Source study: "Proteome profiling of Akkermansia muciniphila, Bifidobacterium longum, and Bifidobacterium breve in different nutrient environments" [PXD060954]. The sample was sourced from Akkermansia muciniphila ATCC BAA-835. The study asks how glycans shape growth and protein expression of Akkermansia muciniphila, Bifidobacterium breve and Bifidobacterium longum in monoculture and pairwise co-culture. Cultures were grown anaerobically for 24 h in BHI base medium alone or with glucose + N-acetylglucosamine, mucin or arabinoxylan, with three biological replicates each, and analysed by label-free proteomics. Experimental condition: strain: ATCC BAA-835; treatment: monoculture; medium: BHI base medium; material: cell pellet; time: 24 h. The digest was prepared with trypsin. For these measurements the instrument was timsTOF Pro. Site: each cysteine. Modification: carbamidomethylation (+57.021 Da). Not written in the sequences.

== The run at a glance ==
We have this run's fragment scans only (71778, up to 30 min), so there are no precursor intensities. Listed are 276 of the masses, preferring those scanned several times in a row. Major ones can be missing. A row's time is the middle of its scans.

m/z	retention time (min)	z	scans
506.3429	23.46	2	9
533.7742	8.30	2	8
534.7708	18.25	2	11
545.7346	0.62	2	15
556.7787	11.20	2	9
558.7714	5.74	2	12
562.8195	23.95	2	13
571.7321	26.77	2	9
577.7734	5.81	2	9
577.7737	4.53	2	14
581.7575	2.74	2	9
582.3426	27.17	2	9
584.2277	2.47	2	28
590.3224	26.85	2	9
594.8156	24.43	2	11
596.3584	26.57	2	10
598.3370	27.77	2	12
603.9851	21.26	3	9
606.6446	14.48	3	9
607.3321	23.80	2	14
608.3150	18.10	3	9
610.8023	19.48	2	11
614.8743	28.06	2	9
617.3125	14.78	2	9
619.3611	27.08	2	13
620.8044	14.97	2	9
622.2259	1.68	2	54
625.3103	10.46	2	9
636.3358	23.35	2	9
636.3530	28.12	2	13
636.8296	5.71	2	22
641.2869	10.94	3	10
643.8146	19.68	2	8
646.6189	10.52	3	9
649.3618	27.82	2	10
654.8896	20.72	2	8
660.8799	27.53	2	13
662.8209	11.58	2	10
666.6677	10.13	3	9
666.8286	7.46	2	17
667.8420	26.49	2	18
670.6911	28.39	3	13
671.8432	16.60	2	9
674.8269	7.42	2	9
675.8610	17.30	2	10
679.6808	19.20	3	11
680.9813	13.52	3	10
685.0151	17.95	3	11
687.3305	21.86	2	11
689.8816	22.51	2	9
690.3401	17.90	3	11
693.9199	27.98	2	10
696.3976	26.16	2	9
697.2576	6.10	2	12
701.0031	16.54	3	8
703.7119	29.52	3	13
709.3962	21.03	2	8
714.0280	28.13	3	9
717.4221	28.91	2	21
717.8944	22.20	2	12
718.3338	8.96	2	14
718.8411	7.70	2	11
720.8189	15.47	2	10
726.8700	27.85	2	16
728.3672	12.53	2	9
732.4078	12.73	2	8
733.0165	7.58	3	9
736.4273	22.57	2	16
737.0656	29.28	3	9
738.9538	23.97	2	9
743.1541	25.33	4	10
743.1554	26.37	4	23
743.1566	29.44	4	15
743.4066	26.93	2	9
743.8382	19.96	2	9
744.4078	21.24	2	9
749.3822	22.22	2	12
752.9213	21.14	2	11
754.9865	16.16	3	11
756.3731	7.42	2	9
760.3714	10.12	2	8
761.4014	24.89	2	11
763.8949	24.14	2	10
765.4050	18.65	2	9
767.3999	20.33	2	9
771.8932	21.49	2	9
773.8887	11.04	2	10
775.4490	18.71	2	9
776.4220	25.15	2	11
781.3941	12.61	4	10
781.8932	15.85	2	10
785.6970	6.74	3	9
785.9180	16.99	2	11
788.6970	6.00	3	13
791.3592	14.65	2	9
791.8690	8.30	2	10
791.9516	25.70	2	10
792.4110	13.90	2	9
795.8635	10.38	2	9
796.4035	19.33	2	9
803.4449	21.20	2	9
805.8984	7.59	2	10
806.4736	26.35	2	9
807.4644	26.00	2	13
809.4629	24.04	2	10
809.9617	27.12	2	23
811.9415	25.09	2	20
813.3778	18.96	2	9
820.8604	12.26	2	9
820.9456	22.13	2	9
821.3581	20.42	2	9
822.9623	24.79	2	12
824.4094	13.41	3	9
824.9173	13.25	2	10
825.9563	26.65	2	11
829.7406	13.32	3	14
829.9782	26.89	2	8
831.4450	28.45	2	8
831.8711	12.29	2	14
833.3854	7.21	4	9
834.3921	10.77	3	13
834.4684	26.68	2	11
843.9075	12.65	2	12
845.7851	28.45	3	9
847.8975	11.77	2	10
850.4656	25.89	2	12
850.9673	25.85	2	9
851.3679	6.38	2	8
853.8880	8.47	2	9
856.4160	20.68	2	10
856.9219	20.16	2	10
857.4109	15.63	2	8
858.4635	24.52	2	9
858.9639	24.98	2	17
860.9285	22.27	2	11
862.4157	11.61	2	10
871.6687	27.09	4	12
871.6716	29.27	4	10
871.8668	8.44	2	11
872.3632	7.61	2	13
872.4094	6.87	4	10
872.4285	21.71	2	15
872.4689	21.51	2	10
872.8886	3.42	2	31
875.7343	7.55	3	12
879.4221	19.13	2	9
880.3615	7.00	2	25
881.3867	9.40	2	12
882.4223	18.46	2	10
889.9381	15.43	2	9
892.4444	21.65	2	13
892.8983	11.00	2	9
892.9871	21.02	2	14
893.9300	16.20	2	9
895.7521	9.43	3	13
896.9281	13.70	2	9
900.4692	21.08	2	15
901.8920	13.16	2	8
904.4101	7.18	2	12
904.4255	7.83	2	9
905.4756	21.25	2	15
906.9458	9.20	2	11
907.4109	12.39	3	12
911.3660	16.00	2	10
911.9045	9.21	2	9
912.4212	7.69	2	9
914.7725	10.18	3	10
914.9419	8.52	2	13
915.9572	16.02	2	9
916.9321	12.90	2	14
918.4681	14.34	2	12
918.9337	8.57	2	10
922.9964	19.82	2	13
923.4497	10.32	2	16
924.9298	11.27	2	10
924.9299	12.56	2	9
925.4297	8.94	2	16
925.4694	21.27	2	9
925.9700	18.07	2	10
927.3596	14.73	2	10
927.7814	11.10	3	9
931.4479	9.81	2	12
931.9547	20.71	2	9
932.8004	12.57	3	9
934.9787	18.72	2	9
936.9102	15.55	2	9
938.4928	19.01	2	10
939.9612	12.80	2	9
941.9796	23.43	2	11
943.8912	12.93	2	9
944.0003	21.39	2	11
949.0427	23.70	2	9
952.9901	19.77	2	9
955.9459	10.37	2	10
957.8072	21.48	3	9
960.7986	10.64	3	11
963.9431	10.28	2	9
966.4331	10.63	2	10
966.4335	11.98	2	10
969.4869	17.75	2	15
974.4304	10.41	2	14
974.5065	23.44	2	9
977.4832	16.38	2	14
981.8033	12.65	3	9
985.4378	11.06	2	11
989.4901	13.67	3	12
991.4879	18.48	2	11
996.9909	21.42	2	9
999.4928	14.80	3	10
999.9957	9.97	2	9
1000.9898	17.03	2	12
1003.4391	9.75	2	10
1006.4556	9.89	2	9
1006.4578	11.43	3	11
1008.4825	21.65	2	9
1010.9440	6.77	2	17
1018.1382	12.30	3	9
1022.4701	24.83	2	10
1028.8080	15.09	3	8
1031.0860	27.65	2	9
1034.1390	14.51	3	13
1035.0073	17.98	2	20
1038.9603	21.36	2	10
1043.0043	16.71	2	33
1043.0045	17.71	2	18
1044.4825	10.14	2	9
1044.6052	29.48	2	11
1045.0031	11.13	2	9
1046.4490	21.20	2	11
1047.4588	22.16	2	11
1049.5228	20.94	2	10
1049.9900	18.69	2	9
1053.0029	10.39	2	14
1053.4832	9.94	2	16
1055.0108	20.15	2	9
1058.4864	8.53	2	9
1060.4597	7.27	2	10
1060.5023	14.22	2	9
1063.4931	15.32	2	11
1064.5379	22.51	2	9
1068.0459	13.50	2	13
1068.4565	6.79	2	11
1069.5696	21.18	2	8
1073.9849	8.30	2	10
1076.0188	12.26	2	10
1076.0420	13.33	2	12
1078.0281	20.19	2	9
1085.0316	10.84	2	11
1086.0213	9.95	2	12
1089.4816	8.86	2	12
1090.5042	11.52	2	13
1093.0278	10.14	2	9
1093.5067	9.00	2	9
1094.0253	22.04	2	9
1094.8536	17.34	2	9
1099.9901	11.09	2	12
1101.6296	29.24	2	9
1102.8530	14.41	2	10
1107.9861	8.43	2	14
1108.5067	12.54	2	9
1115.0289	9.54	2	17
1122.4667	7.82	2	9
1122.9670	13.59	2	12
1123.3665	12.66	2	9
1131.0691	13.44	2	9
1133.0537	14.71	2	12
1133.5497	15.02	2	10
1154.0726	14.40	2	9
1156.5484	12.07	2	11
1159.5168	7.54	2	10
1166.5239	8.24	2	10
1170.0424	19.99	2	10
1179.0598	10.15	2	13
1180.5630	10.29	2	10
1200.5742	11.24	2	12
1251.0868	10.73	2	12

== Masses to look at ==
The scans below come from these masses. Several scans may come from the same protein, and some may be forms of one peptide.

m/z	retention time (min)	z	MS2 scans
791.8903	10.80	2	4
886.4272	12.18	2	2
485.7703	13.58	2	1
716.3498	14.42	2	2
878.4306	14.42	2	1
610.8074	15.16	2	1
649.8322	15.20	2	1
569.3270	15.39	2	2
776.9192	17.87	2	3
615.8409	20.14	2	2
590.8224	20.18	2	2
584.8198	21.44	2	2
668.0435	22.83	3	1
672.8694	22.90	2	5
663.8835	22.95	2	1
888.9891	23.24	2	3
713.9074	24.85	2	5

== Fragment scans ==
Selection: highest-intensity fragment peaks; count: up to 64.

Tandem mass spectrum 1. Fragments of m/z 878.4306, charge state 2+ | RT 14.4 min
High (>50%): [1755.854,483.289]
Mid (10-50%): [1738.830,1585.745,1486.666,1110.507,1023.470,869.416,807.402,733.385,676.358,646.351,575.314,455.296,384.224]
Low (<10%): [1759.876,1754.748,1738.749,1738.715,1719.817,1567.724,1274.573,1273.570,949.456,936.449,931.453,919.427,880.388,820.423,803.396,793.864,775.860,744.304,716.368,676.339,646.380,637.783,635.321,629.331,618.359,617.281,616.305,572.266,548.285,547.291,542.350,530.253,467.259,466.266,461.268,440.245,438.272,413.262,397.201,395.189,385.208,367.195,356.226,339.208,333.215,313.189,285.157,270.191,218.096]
Fragment matches: 333.215 [y3 +SVK] | 461.268 [y4 +Q] | 575.314 [y5 +N] | 676.358 [y6 +T] | 807.402 [y7 +M] | 936.449 [y8 +E] | 1023.470 [y9 +S] | 1110.507 [y10 +S] | 1273.570 [y11 +Y] | 1486.666 [y13 +NV] | 1585.745 [y14 +V] | 384.224 [b4] | 483.289 [b5 +V] | 646.351 [b6 +Y] | 733.385 [b7 +S] | 820.423 [b8 +S] | 949.456 [b9 +E] | 919.427 [y8-NH3] | 1567.724 [y14-H2O] | 367.195 [b4-NH3] | 466.266 [b5-NH3] | 629.331 [b6-NH3] | 716.368 [b7-NH3] | 803.396 [b8-NH3] | 931.453 [b9-H2O] | 356.226 [a4] | 455.296 [a5] | 618.359 [a6] | 869.416 [parent-H2O^2+] | 1755.854 [parent] | 1274.573 [y11 isotope]
Plausible peptides:
1. AVVNVYSSEMTNQSVK (99%)
Protein: Uncharacterized protein (Amuc_1969, B2UNR6)

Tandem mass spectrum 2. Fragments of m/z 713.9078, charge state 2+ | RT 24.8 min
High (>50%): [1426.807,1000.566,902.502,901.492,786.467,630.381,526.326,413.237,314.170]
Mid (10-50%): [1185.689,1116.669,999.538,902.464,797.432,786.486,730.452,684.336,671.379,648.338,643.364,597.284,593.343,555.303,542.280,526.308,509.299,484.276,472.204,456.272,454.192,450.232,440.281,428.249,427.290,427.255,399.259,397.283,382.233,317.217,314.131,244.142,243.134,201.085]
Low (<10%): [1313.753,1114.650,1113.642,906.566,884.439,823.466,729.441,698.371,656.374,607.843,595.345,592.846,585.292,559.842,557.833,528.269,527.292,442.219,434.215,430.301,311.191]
Fragment matches: 317.217 [y3 +LGK] | 430.301 [y4 +I] | 630.381 [y6 +AE] | 729.441 [y7 +V] | 786.467 [y8 +G] | 901.492 [y9 +D] | 1000.566 [y10 +V] | 1113.642 [y11 +L] | 592.846 [y12^2+ +A] | 243.134 [b2 +LE] | 314.170 [b3 +A] | 427.255 [b4 +L] | 526.326 [b5 +V] | 698.371 [b7 +DG] | 797.432 [b8 +V] | 399.259 [a4] | 1426.807 [parent] | 201.085 [internal EA] | 413.237 [internal EALV] | 593.343 [y12^2+ isotope] | 1114.650 [y11 isotope]
Plausible peptides:
1. LEALVDGVAEILGK (99%)
Protein: Tubulin/FtsZ GTPase (Amuc_0152, B2ULV2)

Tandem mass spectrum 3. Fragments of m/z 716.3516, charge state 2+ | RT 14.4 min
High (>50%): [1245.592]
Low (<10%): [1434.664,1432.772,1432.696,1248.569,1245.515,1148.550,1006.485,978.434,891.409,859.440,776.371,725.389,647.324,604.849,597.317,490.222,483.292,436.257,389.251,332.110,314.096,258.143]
Fragment matches: 389.251 [y3 +TLR] | 647.324 [y5 +EE] | 776.371 [y6 +E] | 891.409 [y7 +D] | 978.434 [y8 +S] | 1148.550 [y10 +GI] | 1245.592 [y11 +P] | 436.257 [b5-H2O] | 258.143 [internal GIS] | 314.096 [internal SDE-H2O] | 332.110 [internal SDE]
Plausible peptides:
1. SVPGISDEEETLR (99%)
Protein: Tubulin/FtsZ GTPase (Amuc_0152, B2ULV2)

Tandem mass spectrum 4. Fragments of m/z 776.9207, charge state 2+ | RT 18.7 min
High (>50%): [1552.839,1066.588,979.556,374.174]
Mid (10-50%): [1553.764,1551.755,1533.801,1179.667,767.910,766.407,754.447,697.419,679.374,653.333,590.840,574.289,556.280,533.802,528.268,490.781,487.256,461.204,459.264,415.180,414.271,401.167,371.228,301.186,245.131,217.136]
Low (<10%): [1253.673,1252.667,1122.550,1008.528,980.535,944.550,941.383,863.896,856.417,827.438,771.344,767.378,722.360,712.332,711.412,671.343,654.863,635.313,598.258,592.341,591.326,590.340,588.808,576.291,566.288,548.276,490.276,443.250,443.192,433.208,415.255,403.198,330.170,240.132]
Fragment matches: 301.186 [y3 +PGK] | 414.271 [y4 +L] | 697.419 [y7 +PSV] | 754.447 [y8 +G] | 979.556 [y10 +PQ] | 490.276 [y10^2+] | 1066.588 [y11 +S] | 533.802 [y11^2+] | 1179.667 [y12 +I] | 590.340 [y12^2+] | 654.863 [y13^2+ +E] | 711.412 [y14^2+ +L] | 245.131 [b2 +ML] | 374.174 [b3 +E] | 487.256 [b4 +I] | 574.289 [b5 +S] | 671.343 [b6 +P] | 856.417 [b8 +QG] | 1252.667 [b12] | 556.280 [b5-H2O] | 653.333 [b6-H2O] | 1122.550 [b11-NH3] | 217.136 [a2] | 459.264 [a4] | 767.910 [parent-H2O^2+] | 1552.839 [parent] | 443.250 [internal LEIS] | 1253.673 [b12 isotope]
Plausible peptides:
1. MLEISPQGPSVLPGK (99%)
Protein: Tubulin/FtsZ GTPase (Amuc_0152, B2ULV2)

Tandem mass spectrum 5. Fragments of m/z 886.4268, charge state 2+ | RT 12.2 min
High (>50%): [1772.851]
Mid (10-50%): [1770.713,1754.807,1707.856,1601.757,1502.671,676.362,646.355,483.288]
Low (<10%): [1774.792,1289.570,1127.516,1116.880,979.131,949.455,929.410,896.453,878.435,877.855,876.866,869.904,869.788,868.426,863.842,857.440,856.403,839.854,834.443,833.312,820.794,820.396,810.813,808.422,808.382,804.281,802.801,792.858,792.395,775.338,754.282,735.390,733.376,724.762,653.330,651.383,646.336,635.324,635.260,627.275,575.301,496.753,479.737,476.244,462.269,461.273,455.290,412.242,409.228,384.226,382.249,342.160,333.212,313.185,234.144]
Compared with scan 1, this peptide measures about 15.99 Da heavier. The peaks in common include that scan's b4, b5, b6, b7, b9, y3, y4 and y6. Moved by the same mass: that scan's y11 to 1289.570, y13 to 1502.671, y14 to 1601.757.
Fragment matches: 333.212 [y3 +SVK] | 461.273 [y4 +Q] | 676.362 [y6 +TN] | 1289.570 [y11] | 1502.671 [y13 +NV] | 1601.757 [y14 +V] | 384.226 [b4] | 483.288 [b5 +V] | 646.355 [b6 +Y] | 733.376 [b7 +S] | 949.455 [b9 +SE] | 792.858 [y14-NH3^2+] | 313.185 [internal VVN]
Plausible peptides:
1. AVVNVYSSEM(ox)TNQSVK (99%)
Protein: Uncharacterized protein (Amuc_1969, B2UNR6)

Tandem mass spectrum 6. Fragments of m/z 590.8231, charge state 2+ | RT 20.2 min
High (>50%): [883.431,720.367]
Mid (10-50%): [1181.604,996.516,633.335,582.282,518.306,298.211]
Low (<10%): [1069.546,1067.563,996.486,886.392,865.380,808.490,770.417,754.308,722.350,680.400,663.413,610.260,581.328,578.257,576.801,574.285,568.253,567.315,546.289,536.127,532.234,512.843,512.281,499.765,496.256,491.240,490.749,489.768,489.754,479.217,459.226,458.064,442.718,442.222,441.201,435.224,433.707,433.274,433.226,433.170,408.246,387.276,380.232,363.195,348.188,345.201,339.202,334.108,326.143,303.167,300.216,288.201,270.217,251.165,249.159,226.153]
Fragment matches: 288.201 [y2 +LR] | 387.276 [y3 +V] | 518.306 [y4 +M] | 633.335 [y5 +D] | 720.367 [y6 +S] | 883.431 [y7 +Y] | 442.222 [y7^2+] | 996.516 [y8 +L] | 1067.563 [y9 +A] | 298.211 [b3 +LAL] | 433.707 [y7-NH3^2+] | 489.754 [y8-H2O^2+] | 270.217 [a3] | 334.108 [internal SDM] | 348.188 [internal ALY] | 433.170 [internal SDMV] | 435.224 [internal ALYS] | 459.226 [internal DMVL]
Plausible peptides:
1. LALYSDMVLR (99%)
Protein: Tubulin/FtsZ GTPase (Amuc_0152, B2ULV2)

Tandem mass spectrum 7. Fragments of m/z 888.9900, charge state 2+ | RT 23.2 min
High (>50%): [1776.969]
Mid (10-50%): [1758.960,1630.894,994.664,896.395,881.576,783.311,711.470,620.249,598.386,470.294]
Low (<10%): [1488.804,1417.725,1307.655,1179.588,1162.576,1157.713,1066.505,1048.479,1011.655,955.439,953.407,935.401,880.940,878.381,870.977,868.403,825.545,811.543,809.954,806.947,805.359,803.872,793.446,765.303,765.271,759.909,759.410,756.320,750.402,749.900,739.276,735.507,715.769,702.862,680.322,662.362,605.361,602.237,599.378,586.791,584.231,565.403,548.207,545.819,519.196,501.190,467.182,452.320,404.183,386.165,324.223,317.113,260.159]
Fragment matches: 260.159 [y2 +IQ] | 470.294 [y4 +PI] | 598.386 [y5 +K] | 711.470 [y6 +L] | 881.576 [y8 +GI] | 994.664 [y9 +I] | 1157.713 [y10 +Y] | 809.954 [y15^2+] | 404.183 [b5] | 519.196 [b6 +D] | 620.249 [b7 +T] | 783.311 [b8 +Y] | 896.395 [b9 +I] | 953.407 [b10 +G] | 1066.505 [b11 +I] | 1179.588 [b12 +L] | 1307.655 [b13 +K] | 702.862 [b14^2+ +P] | 759.410 [b15^2+ +I] | 1630.894 [b16 +I] | 386.165 [b5-H2O] | 501.190 [b6-H2O] | 602.237 [b7-H2O] | 765.303 [b8-H2O] | 878.381 [b9-H2O] | 935.401 [b10-H2O] | 1048.479 [b11-H2O] | 750.402 [b15-H2O^2+] | 806.947 [b16-H2O^2+] | 868.403 [a9] | 1776.969 [parent] | 452.320 [internal ILKP] | 759.909 [b15^2+ isotope]
Plausible peptides:
1. GTGTSDTYIGILKPIIQ (99%)
Protein: Uncharacterized protein (Amuc_1969, B2UNR6)

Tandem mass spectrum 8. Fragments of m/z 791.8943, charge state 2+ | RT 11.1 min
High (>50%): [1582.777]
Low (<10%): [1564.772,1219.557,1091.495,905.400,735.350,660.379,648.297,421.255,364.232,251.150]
Fragment matches: 648.297 [y5] | 905.400 [y7 +EQ] | 1091.495 [y9 +SV] | 1219.557 [y11 +GA] | 735.350 [y13^2+ +HI] | 251.150 [b2 +LH] | 364.232 [b3 +I] | 421.255 [b4 +G] | 660.379 [b7-H2O] | 1582.777 [parent]
Plausible peptides:
1. LHIGASVEQQTEDR (99%)
Protein: Tubulin/FtsZ GTPase (Amuc_0152, B2ULV2)

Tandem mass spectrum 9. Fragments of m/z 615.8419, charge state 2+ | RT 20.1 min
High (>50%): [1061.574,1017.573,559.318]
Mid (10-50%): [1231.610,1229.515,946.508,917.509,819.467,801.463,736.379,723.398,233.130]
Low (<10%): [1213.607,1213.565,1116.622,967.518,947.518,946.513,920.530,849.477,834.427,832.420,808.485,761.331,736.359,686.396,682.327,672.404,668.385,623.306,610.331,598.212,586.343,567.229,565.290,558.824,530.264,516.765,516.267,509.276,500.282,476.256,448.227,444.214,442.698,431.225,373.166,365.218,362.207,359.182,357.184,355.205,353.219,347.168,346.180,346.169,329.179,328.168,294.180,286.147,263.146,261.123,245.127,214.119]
Fragment matches: 559.318 [y5] | 672.404 [y6 +I] | 819.467 [y7 +F] | 920.530 [y8 +T] | 1017.573 [y9 +P] | 1116.622 [y10 +V] | 558.824 [y10^2+] | 214.119 [b2 +NV] | 245.127 [y2-NH3] | 801.463 [y7-H2O] | 500.282 [y9-H2O^2+] | 362.207 [internal TFI]
Plausible peptides:
1. NVPTFIPSLSR (99%)
Protein: Nickel-cobalt-cadmium resistance protein (Amuc_0429, B2UNF5)

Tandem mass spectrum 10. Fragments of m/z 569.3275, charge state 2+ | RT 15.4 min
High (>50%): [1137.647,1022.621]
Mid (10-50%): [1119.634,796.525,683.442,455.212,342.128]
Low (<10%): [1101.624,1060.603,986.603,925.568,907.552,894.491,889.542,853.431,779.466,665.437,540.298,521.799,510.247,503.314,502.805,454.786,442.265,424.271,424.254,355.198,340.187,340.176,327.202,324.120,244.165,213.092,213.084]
Fragment matches: none
Plausible peptides: none found

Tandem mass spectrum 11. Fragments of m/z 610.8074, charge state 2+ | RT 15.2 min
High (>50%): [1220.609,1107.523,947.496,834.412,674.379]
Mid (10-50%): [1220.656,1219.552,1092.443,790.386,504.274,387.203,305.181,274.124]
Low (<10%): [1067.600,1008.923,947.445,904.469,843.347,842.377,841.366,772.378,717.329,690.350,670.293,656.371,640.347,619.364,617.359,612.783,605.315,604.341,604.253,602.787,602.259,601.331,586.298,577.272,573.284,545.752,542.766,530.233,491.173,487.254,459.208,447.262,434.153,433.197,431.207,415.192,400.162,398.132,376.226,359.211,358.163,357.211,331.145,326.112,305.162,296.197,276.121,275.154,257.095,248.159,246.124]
Fragment matches: 248.159 [y2 +TK] | 305.181 [y3 +G] | 504.274 [y6 +GAA] | 617.359 [y7 +I] | 674.379 [y8 +G] | 834.412 [y9 +C] | 947.496 [y10 +L] | 1107.523 [y11 +C] | 274.124 [b2 +IC] | 387.203 [b3 +L] | 604.253 [b5 +CG] | 717.329 [b6 +I] | 487.254 [y6-NH3] | 656.371 [y8-H2O] | 545.752 [y11-NH3^2+] | 246.124 [a2] | 359.211 [a3] | 1220.609 [parent] | 331.145 [internal LCG] | 434.153 [internal CLC] | 491.173 [internal CLCG]
Plausible peptides:
1. ICLCGIGAAGTK (99%)
Protein: Tubulin/FtsZ GTPase (Amuc_0152, B2ULV2)

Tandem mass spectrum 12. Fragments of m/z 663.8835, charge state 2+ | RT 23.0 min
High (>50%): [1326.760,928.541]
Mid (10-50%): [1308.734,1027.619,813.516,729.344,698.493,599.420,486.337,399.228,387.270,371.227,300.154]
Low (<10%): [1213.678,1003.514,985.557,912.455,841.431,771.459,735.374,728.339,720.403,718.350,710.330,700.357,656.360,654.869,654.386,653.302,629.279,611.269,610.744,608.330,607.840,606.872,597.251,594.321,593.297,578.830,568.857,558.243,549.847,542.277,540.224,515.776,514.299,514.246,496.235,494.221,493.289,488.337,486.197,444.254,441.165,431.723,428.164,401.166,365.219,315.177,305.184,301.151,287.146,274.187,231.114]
Fragment matches: 274.187 [y2 +VR] | 387.270 [y3 +L] | 486.337 [y4 +V] | 599.420 [y5 +L] | 698.493 [y6 +V] | 813.516 [y7 +D] | 928.541 [y8 +D] | 1027.619 [y9 +V] | 578.830 [y10^2+ +E] | 1213.678 [y11 +G] | 300.154 [b3 +LGE] | 399.228 [b4 +V] | 514.246 [b5 +D] | 629.279 [b6 +D] | 728.339 [b7 +V] | 841.431 [b8 +L] | 496.235 [b5-H2O] | 611.269 [b6-H2O] | 710.330 [b7-H2O] | 371.227 [a4] | 654.869 [parent-H2O^2+] | 1326.760 [parent] | 401.166 [internal GEVD]
Plausible peptides:
1. LGEVDDVLVLVR (99%)
Protein: Tubulin/FtsZ GTPase (Amuc_0152, B2ULV2)

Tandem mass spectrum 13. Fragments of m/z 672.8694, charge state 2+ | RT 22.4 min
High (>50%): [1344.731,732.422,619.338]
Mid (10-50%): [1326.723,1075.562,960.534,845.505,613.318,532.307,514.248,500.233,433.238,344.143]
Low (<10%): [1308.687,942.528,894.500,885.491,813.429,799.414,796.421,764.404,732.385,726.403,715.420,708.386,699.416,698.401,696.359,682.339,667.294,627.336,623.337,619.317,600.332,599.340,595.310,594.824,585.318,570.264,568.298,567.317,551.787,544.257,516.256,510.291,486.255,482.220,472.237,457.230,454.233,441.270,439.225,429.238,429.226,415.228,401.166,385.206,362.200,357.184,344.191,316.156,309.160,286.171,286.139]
Fragment matches: 362.200 [y4] | 433.238 [y5 +A] | 532.307 [y6 +V] | 619.338 [y7 +S] | 732.422 [y8 +L] | 845.505 [y9 +L] | 960.534 [y10 +D] | 1075.562 [y11 +D] | 594.824 [y12^2+ +L] | 623.337 [y13^2+ +G] | 385.206 [b4] | 500.233 [b5 +D] | 613.318 [b6 +L] | 726.403 [b7 +L] | 813.429 [b8 +S] | 344.191 [y4-H2O] | 415.228 [y5-H2O] | 942.528 [y10-H2O] | 482.220 [b5-H2O] | 595.310 [b6-H2O] | 708.386 [b7-H2O] | 894.500 [b9-H2O] | 472.237 [a5] | 585.318 [a6] | 698.401 [a7] | 1344.731 [parent] | 286.139 [internal GLD] | 344.143 [internal LDD] | 401.166 [internal GLDD] | 457.230 [internal LDDL]
Plausible peptides:
1. VGLDDLLSVAGTGK (99%)
Protein: Tubulin/FtsZ GTPase (Amuc_0152, B2ULV2)

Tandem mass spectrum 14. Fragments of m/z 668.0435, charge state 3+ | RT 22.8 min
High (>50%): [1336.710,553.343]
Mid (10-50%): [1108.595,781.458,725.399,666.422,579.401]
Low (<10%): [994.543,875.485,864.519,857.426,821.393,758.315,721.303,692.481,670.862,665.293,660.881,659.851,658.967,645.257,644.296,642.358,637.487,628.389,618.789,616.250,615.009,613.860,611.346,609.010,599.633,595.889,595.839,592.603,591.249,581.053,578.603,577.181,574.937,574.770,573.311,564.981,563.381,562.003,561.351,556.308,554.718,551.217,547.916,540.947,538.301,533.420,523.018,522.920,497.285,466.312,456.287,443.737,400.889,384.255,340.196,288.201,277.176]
Fragment matches: 288.201 [y2 +LR] | 456.287 [y4 +PA] | 553.343 [y5 +P] | 277.176 [y5^2+] | 666.422 [y6 +L] | 781.458 [y7 +D] | 466.312 [b4] | 579.401 [b5 +I] | 692.481 [b6 +L] | 864.519 [b8 +DG] | 497.285 [b9^2+ +E] | 1108.595 [b10 +D] | 611.346 [b11^2+ +L] | 1336.710 [b12 +D] | 725.399 [b13^2+ +L] | 659.851 [b12-H2O^2+]
Plausible peptides:
1. VRPLILDGEDLDLPPALR (90%)
Protein: Tubulin/FtsZ GTPase (Amuc_0152, B2ULV2)

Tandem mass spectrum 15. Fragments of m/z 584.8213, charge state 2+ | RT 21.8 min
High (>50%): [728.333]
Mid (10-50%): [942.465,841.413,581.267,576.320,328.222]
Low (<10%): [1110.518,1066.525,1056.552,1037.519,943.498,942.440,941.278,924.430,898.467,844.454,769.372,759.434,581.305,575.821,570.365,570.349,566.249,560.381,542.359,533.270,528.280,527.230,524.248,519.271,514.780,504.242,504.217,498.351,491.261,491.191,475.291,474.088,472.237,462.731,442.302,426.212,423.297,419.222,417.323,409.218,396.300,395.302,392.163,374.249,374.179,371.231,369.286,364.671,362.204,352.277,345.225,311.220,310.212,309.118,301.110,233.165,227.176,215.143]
Fragment matches: 409.218 [y3 +AYR] | 524.248 [y4 +D] | 581.267 [y5 +G] | 728.333 [y6 +F] | 364.671 [y6^2+] | 841.413 [y7 +L] | 942.465 [y8 +T] | 528.280 [y9^2+ +L] | 227.176 [b2 +LL] | 328.222 [b3 +T] | 462.731 [y8-H2O^2+] | 519.271 [y9-H2O^2+] | 310.212 [b3-H2O] | 423.297 [b4-H2O] | 570.365 [b5-H2O] | 575.821 [parent-H2O^2+] | 362.204 [internal TLF] | 475.291 [internal LTLF]
Plausible peptides:
1. LLTLFGDAYR (99%)
Protein: Nickel-cobalt-cadmium resistance protein (Amuc_0429, B2UNF5)

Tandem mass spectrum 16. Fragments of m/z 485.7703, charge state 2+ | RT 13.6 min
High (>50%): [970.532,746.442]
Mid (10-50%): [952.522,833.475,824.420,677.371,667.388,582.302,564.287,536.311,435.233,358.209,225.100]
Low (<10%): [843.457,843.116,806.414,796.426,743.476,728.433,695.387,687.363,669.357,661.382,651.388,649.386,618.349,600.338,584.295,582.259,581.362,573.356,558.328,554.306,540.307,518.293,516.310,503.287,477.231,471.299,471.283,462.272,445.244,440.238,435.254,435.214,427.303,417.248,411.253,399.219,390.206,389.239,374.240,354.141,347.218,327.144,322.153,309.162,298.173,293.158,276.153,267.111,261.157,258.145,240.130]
Fragment matches: 276.153 [y2 +EK] | 389.239 [y3 +L] | 536.311 [y4 +F] | 649.386 [y5 +L] | 746.442 [y6 +P] | 833.475 [y7 +S] | 417.248 [y7^2+] | 225.100 [b2 +HS] | 322.153 [b3 +P] | 435.233 [b4 +L] | 582.302 [b5 +F] | 695.387 [b6 +L] | 824.420 [b7 +E] | 258.145 [y2-H2O] | 518.293 [y4-H2O] | 728.433 [y6-H2O] | 564.287 [b5-H2O] | 677.371 [b6-H2O] | 806.414 [b7-H2O] | 554.306 [a5] | 667.388 [a6] | 970.532 [parent] | 261.157 [internal LF] | 358.209 [internal PLF] | 445.244 [internal SPLF] | 471.299 [internal PLFL] | 503.287 [internal LFLE] | 600.338 [internal PLFLE]
Plausible peptides:
1. HSPLFLEK (99%)
Protein: Tubulin/FtsZ GTPase (Amuc_0152, B2ULV2)

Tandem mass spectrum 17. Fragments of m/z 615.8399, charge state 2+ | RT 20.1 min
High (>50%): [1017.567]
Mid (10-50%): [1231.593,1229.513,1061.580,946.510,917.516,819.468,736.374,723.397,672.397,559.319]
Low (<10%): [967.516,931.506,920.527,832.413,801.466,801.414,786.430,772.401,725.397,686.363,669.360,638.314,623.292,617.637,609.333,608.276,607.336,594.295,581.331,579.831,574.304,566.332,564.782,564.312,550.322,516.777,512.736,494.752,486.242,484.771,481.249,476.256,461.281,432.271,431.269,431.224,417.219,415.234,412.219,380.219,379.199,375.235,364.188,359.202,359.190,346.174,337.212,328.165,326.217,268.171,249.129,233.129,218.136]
Same precursor as scan 9 and at about the same time. Shared peaks include scan 9's y5, y6, y7, y8 and y9.
Fragment matches: 375.235 [y3 +LSR] | 559.319 [y5 +PS] | 672.397 [y6 +I] | 819.468 [y7 +F] | 920.527 [y8 +T] | 1017.567 [y9 +P] | 412.219 [b4] | 801.466 [y7-H2O] | 607.336 [parent-NH3^2+] | 328.165 [internal PTF-H2O] | 346.174 [internal PTF]
Plausible peptides:
1. NVPTFIPSLSR (90%)
Protein: Nickel-cobalt-cadmium resistance protein (Amuc_0429, B2UNF5)

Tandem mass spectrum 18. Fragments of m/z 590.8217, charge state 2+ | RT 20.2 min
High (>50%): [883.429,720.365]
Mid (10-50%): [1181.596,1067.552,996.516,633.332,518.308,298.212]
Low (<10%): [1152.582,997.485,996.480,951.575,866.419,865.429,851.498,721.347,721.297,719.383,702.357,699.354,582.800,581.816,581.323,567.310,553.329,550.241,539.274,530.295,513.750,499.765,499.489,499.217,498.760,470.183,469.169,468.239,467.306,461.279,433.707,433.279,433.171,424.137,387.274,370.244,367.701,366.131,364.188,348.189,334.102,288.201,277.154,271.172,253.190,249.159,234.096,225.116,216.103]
Same precursor as scan 6 and at about the same time. Shared peaks include that scan's y2, y3, y4, y5, y6, y7, y8 and y9.
Fragment matches: 288.201 [y2 +LR] | 387.274 [y3 +V] | 518.308 [y4 +M] | 633.332 [y5 +D] | 720.365 [y6 +S] | 883.429 [y7 +Y] | 996.516 [y8 +L] | 498.760 [y8^2+] | 1067.552 [y9 +A] | 298.212 [b3 +LAL] | 461.279 [b4 +Y] | 271.172 [y2-NH3] | 370.244 [y3-NH3] | 702.357 [y6-H2O] | 865.429 [y7-H2O] | 433.707 [y7-NH3^2+] | 530.295 [b5-H2O] | 433.279 [a4] | 581.816 [parent-H2O^2+] | 249.159 [internal LY-CO] | 277.154 [internal LY] | 334.102 [internal SDM] | 348.189 [internal ALY] | 364.188 [internal LYS] | 433.171 [internal SDMV]
Plausible peptides:
1. LALYSDMVLR (99%)
Protein: Tubulin/FtsZ GTPase (Amuc_0152, B2ULV2)

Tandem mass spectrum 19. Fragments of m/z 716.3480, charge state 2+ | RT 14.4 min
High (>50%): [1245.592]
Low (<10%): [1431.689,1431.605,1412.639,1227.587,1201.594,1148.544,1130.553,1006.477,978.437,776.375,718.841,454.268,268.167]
The same precursor as scan 3 and at about the same time. The peaks in common include that scan's y6, y8, y10 and y11.
Fragment matches: 776.375 [y6] | 978.437 [y8 +SD] | 1148.544 [y10 +GI] | 1245.592 [y11 +P] | 454.268 [b5] | 1227.587 [y11-H2O] | 1431.689 [parent] | 268.167 [internal PGI]
Plausible peptides:
1. SVPGISDEEETLR (90%)
Protein: Tubulin/FtsZ GTPase (Amuc_0152, B2ULV2)

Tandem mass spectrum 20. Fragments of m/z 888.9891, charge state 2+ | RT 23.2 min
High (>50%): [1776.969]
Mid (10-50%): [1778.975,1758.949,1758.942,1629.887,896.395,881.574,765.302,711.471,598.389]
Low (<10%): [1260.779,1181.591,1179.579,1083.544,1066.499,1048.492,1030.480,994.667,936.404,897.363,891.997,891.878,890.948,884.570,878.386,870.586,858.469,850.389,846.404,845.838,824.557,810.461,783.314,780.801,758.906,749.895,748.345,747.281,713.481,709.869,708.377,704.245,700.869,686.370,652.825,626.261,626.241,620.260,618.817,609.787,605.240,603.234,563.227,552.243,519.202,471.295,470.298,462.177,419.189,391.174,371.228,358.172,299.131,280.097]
Same precursor as scan 7 and at about the same time. The peaks in common include scan 7's b9, b11, b12, y4, y5, y6, y8 and y9.
Fragment matches: 470.298 [y4] | 598.389 [y5 +K] | 711.471 [y6 +L] | 824.557 [y7 +I] | 881.574 [y8 +G] | 994.667 [y9 +I] | 519.202 [b6] | 783.314 [b8 +TY] | 896.395 [b9 +I] | 1066.499 [b11 +GI] | 1179.579 [b12 +L] | 299.131 [b4-H2O] | 765.302 [b8-H2O] | 878.386 [b9-H2O] | 1048.492 [b11-H2O] | 1776.969 [parent]
Plausible peptides:
1. GTGTSDTYIGILKPIIQ (99%)
Protein: Uncharacterized protein (Amuc_1969, B2UNR6)

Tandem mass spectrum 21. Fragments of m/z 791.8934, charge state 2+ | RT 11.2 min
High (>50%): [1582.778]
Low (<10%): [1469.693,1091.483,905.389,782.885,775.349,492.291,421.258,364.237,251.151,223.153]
Same precursor as scan 8 and at about the same time. The peaks in common include that scan's b2, b3, b4, y7 and y9.
Fragment matches: 905.389 [y7] | 1091.483 [y9 +SV] | 1469.693 [y13] | 251.151 [b2 +LH] | 364.237 [b3 +I] | 421.258 [b4 +G] | 492.291 [b5 +A] | 223.153 [a2] | 782.885 [parent-H2O^2+] | 1582.778 [parent]
Plausible peptides:
1. LHIGASVEQQTEDR (90%)
Protein: Tubulin/FtsZ GTPase (Amuc_0152, B2ULV2)

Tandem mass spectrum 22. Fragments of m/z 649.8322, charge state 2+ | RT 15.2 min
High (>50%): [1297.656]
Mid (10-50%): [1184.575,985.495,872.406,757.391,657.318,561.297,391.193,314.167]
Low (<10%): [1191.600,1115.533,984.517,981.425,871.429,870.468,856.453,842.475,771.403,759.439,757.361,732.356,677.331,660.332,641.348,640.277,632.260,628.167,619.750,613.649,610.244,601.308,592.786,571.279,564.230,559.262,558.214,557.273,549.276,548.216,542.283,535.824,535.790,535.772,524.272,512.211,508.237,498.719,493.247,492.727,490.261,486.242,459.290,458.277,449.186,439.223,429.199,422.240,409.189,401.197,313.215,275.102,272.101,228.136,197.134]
Fragment matches: none
Plausible peptides: not identified

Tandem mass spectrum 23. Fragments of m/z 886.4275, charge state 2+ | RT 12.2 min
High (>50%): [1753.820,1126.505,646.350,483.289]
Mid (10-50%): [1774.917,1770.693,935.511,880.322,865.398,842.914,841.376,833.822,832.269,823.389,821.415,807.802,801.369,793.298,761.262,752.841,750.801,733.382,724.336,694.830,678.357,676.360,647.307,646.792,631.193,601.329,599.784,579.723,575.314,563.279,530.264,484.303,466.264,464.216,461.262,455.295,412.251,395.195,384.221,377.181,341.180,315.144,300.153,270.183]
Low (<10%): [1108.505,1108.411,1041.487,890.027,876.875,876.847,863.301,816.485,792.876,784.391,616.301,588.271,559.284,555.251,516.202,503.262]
The same precursor as scan 5 and at about the same time. Recurring here: that scan's b4, b5, b6, b7, y4 and y6.
Fragment matches: 461.262 [y4] | 575.314 [y5 +N] | 676.360 [y6 +T] | 823.389 [y7 +M(ox)] | 1126.505 [y10 +SSE] | 694.830 [y12^2+ +VY] | 801.369 [y14^2+ +VN] | 270.183 [b3 +AVV] | 384.221 [b4 +N] | 483.289 [b5 +V] | 646.350 [b6 +Y] | 733.382 [b7 +S] | 1108.505 [y10-H2O] | 555.251 [y10-NH3^2+] | 792.876 [y14-NH3^2+] | 466.264 [b5-NH3] | 455.295 [a5] | 377.181 [internal NVY] | 412.251 [internal VVNV]
Plausible peptides:
1. AVVNVYSSEM(ox)TNQSVK (99%)
Protein: Uncharacterized protein (Amuc_1969, B2UNR6)

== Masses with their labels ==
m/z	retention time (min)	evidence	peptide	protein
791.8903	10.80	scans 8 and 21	LHIGASVEQQTEDR	Tubulin/FtsZ GTPase (B2ULV2)
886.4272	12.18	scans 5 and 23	AVVNVYSSEM(ox)TNQSVK	Uncharacterized protein (B2UNR6)
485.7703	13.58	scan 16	HSPLFLEK	Tubulin/FtsZ GTPase (B2ULV2)
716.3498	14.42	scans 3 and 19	SVPGISDEEETLR	Tubulin/FtsZ GTPase (B2ULV2)
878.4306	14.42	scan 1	AVVNVYSSEMTNQSVK	Uncharacterized protein (B2UNR6)
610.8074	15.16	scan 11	ICLCGIGAAGTK	Tubulin/FtsZ GTPase (B2ULV2)
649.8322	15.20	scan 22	unknown	-
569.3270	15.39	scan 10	unknown	-
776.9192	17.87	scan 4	MLEISPQGPSVLPGK	Tubulin/FtsZ GTPase (B2ULV2)
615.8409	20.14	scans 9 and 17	NVPTFIPSLSR	Nickel-cobalt-cadmium resistance protein (B2UNF5)
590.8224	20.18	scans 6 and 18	LALYSDMVLR	Tubulin/FtsZ GTPase (B2ULV2)
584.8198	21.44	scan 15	LLTLFGDAYR	Nickel-cobalt-cadmium resistance protein (B2UNF5)
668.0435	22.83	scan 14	VRPLILDGEDLDLPPALR	Tubulin/FtsZ GTPase (B2ULV2)
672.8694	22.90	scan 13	VGLDDLLSVAGTGK	Tubulin/FtsZ GTPase (B2ULV2)
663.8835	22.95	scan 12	LGEVDDVLVLVR	Tubulin/FtsZ GTPase (B2ULV2)
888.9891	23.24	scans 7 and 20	GTGTSDTYIGILKPIIQ	Uncharacterized protein (B2UNR6)
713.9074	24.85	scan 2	LEALVDGVAEILGK	Tubulin/FtsZ GTPase (B2ULV2)

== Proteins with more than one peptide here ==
- Scans 1, 5, 7, 20 and 23: 2 peptides of Uncharacterized protein (Amuc_1969, B2UNR6). These scans cover residues 242-257 and 455-471 of its 471 residues.
- Scans 2, 3, 4, 6, 8, 11, 12, 13, 14, 16, 18, 19 and 21: 10 peptides of Tubulin/FtsZ GTPase (Amuc_0152, B2ULV2). These scans cover residues 1-27, 156-165, 212-225, 250-257, 259-270, 280-293, 297-310, 399-411 and 461-478 of its 485 residues.
- Scans 9, 15 and 17: 2 peptides of Nickel-cobalt-cadmium resistance protein (Amuc_0429, B2UNF5). These scans cover residues 131-140 and 145-155 of its 206 residues.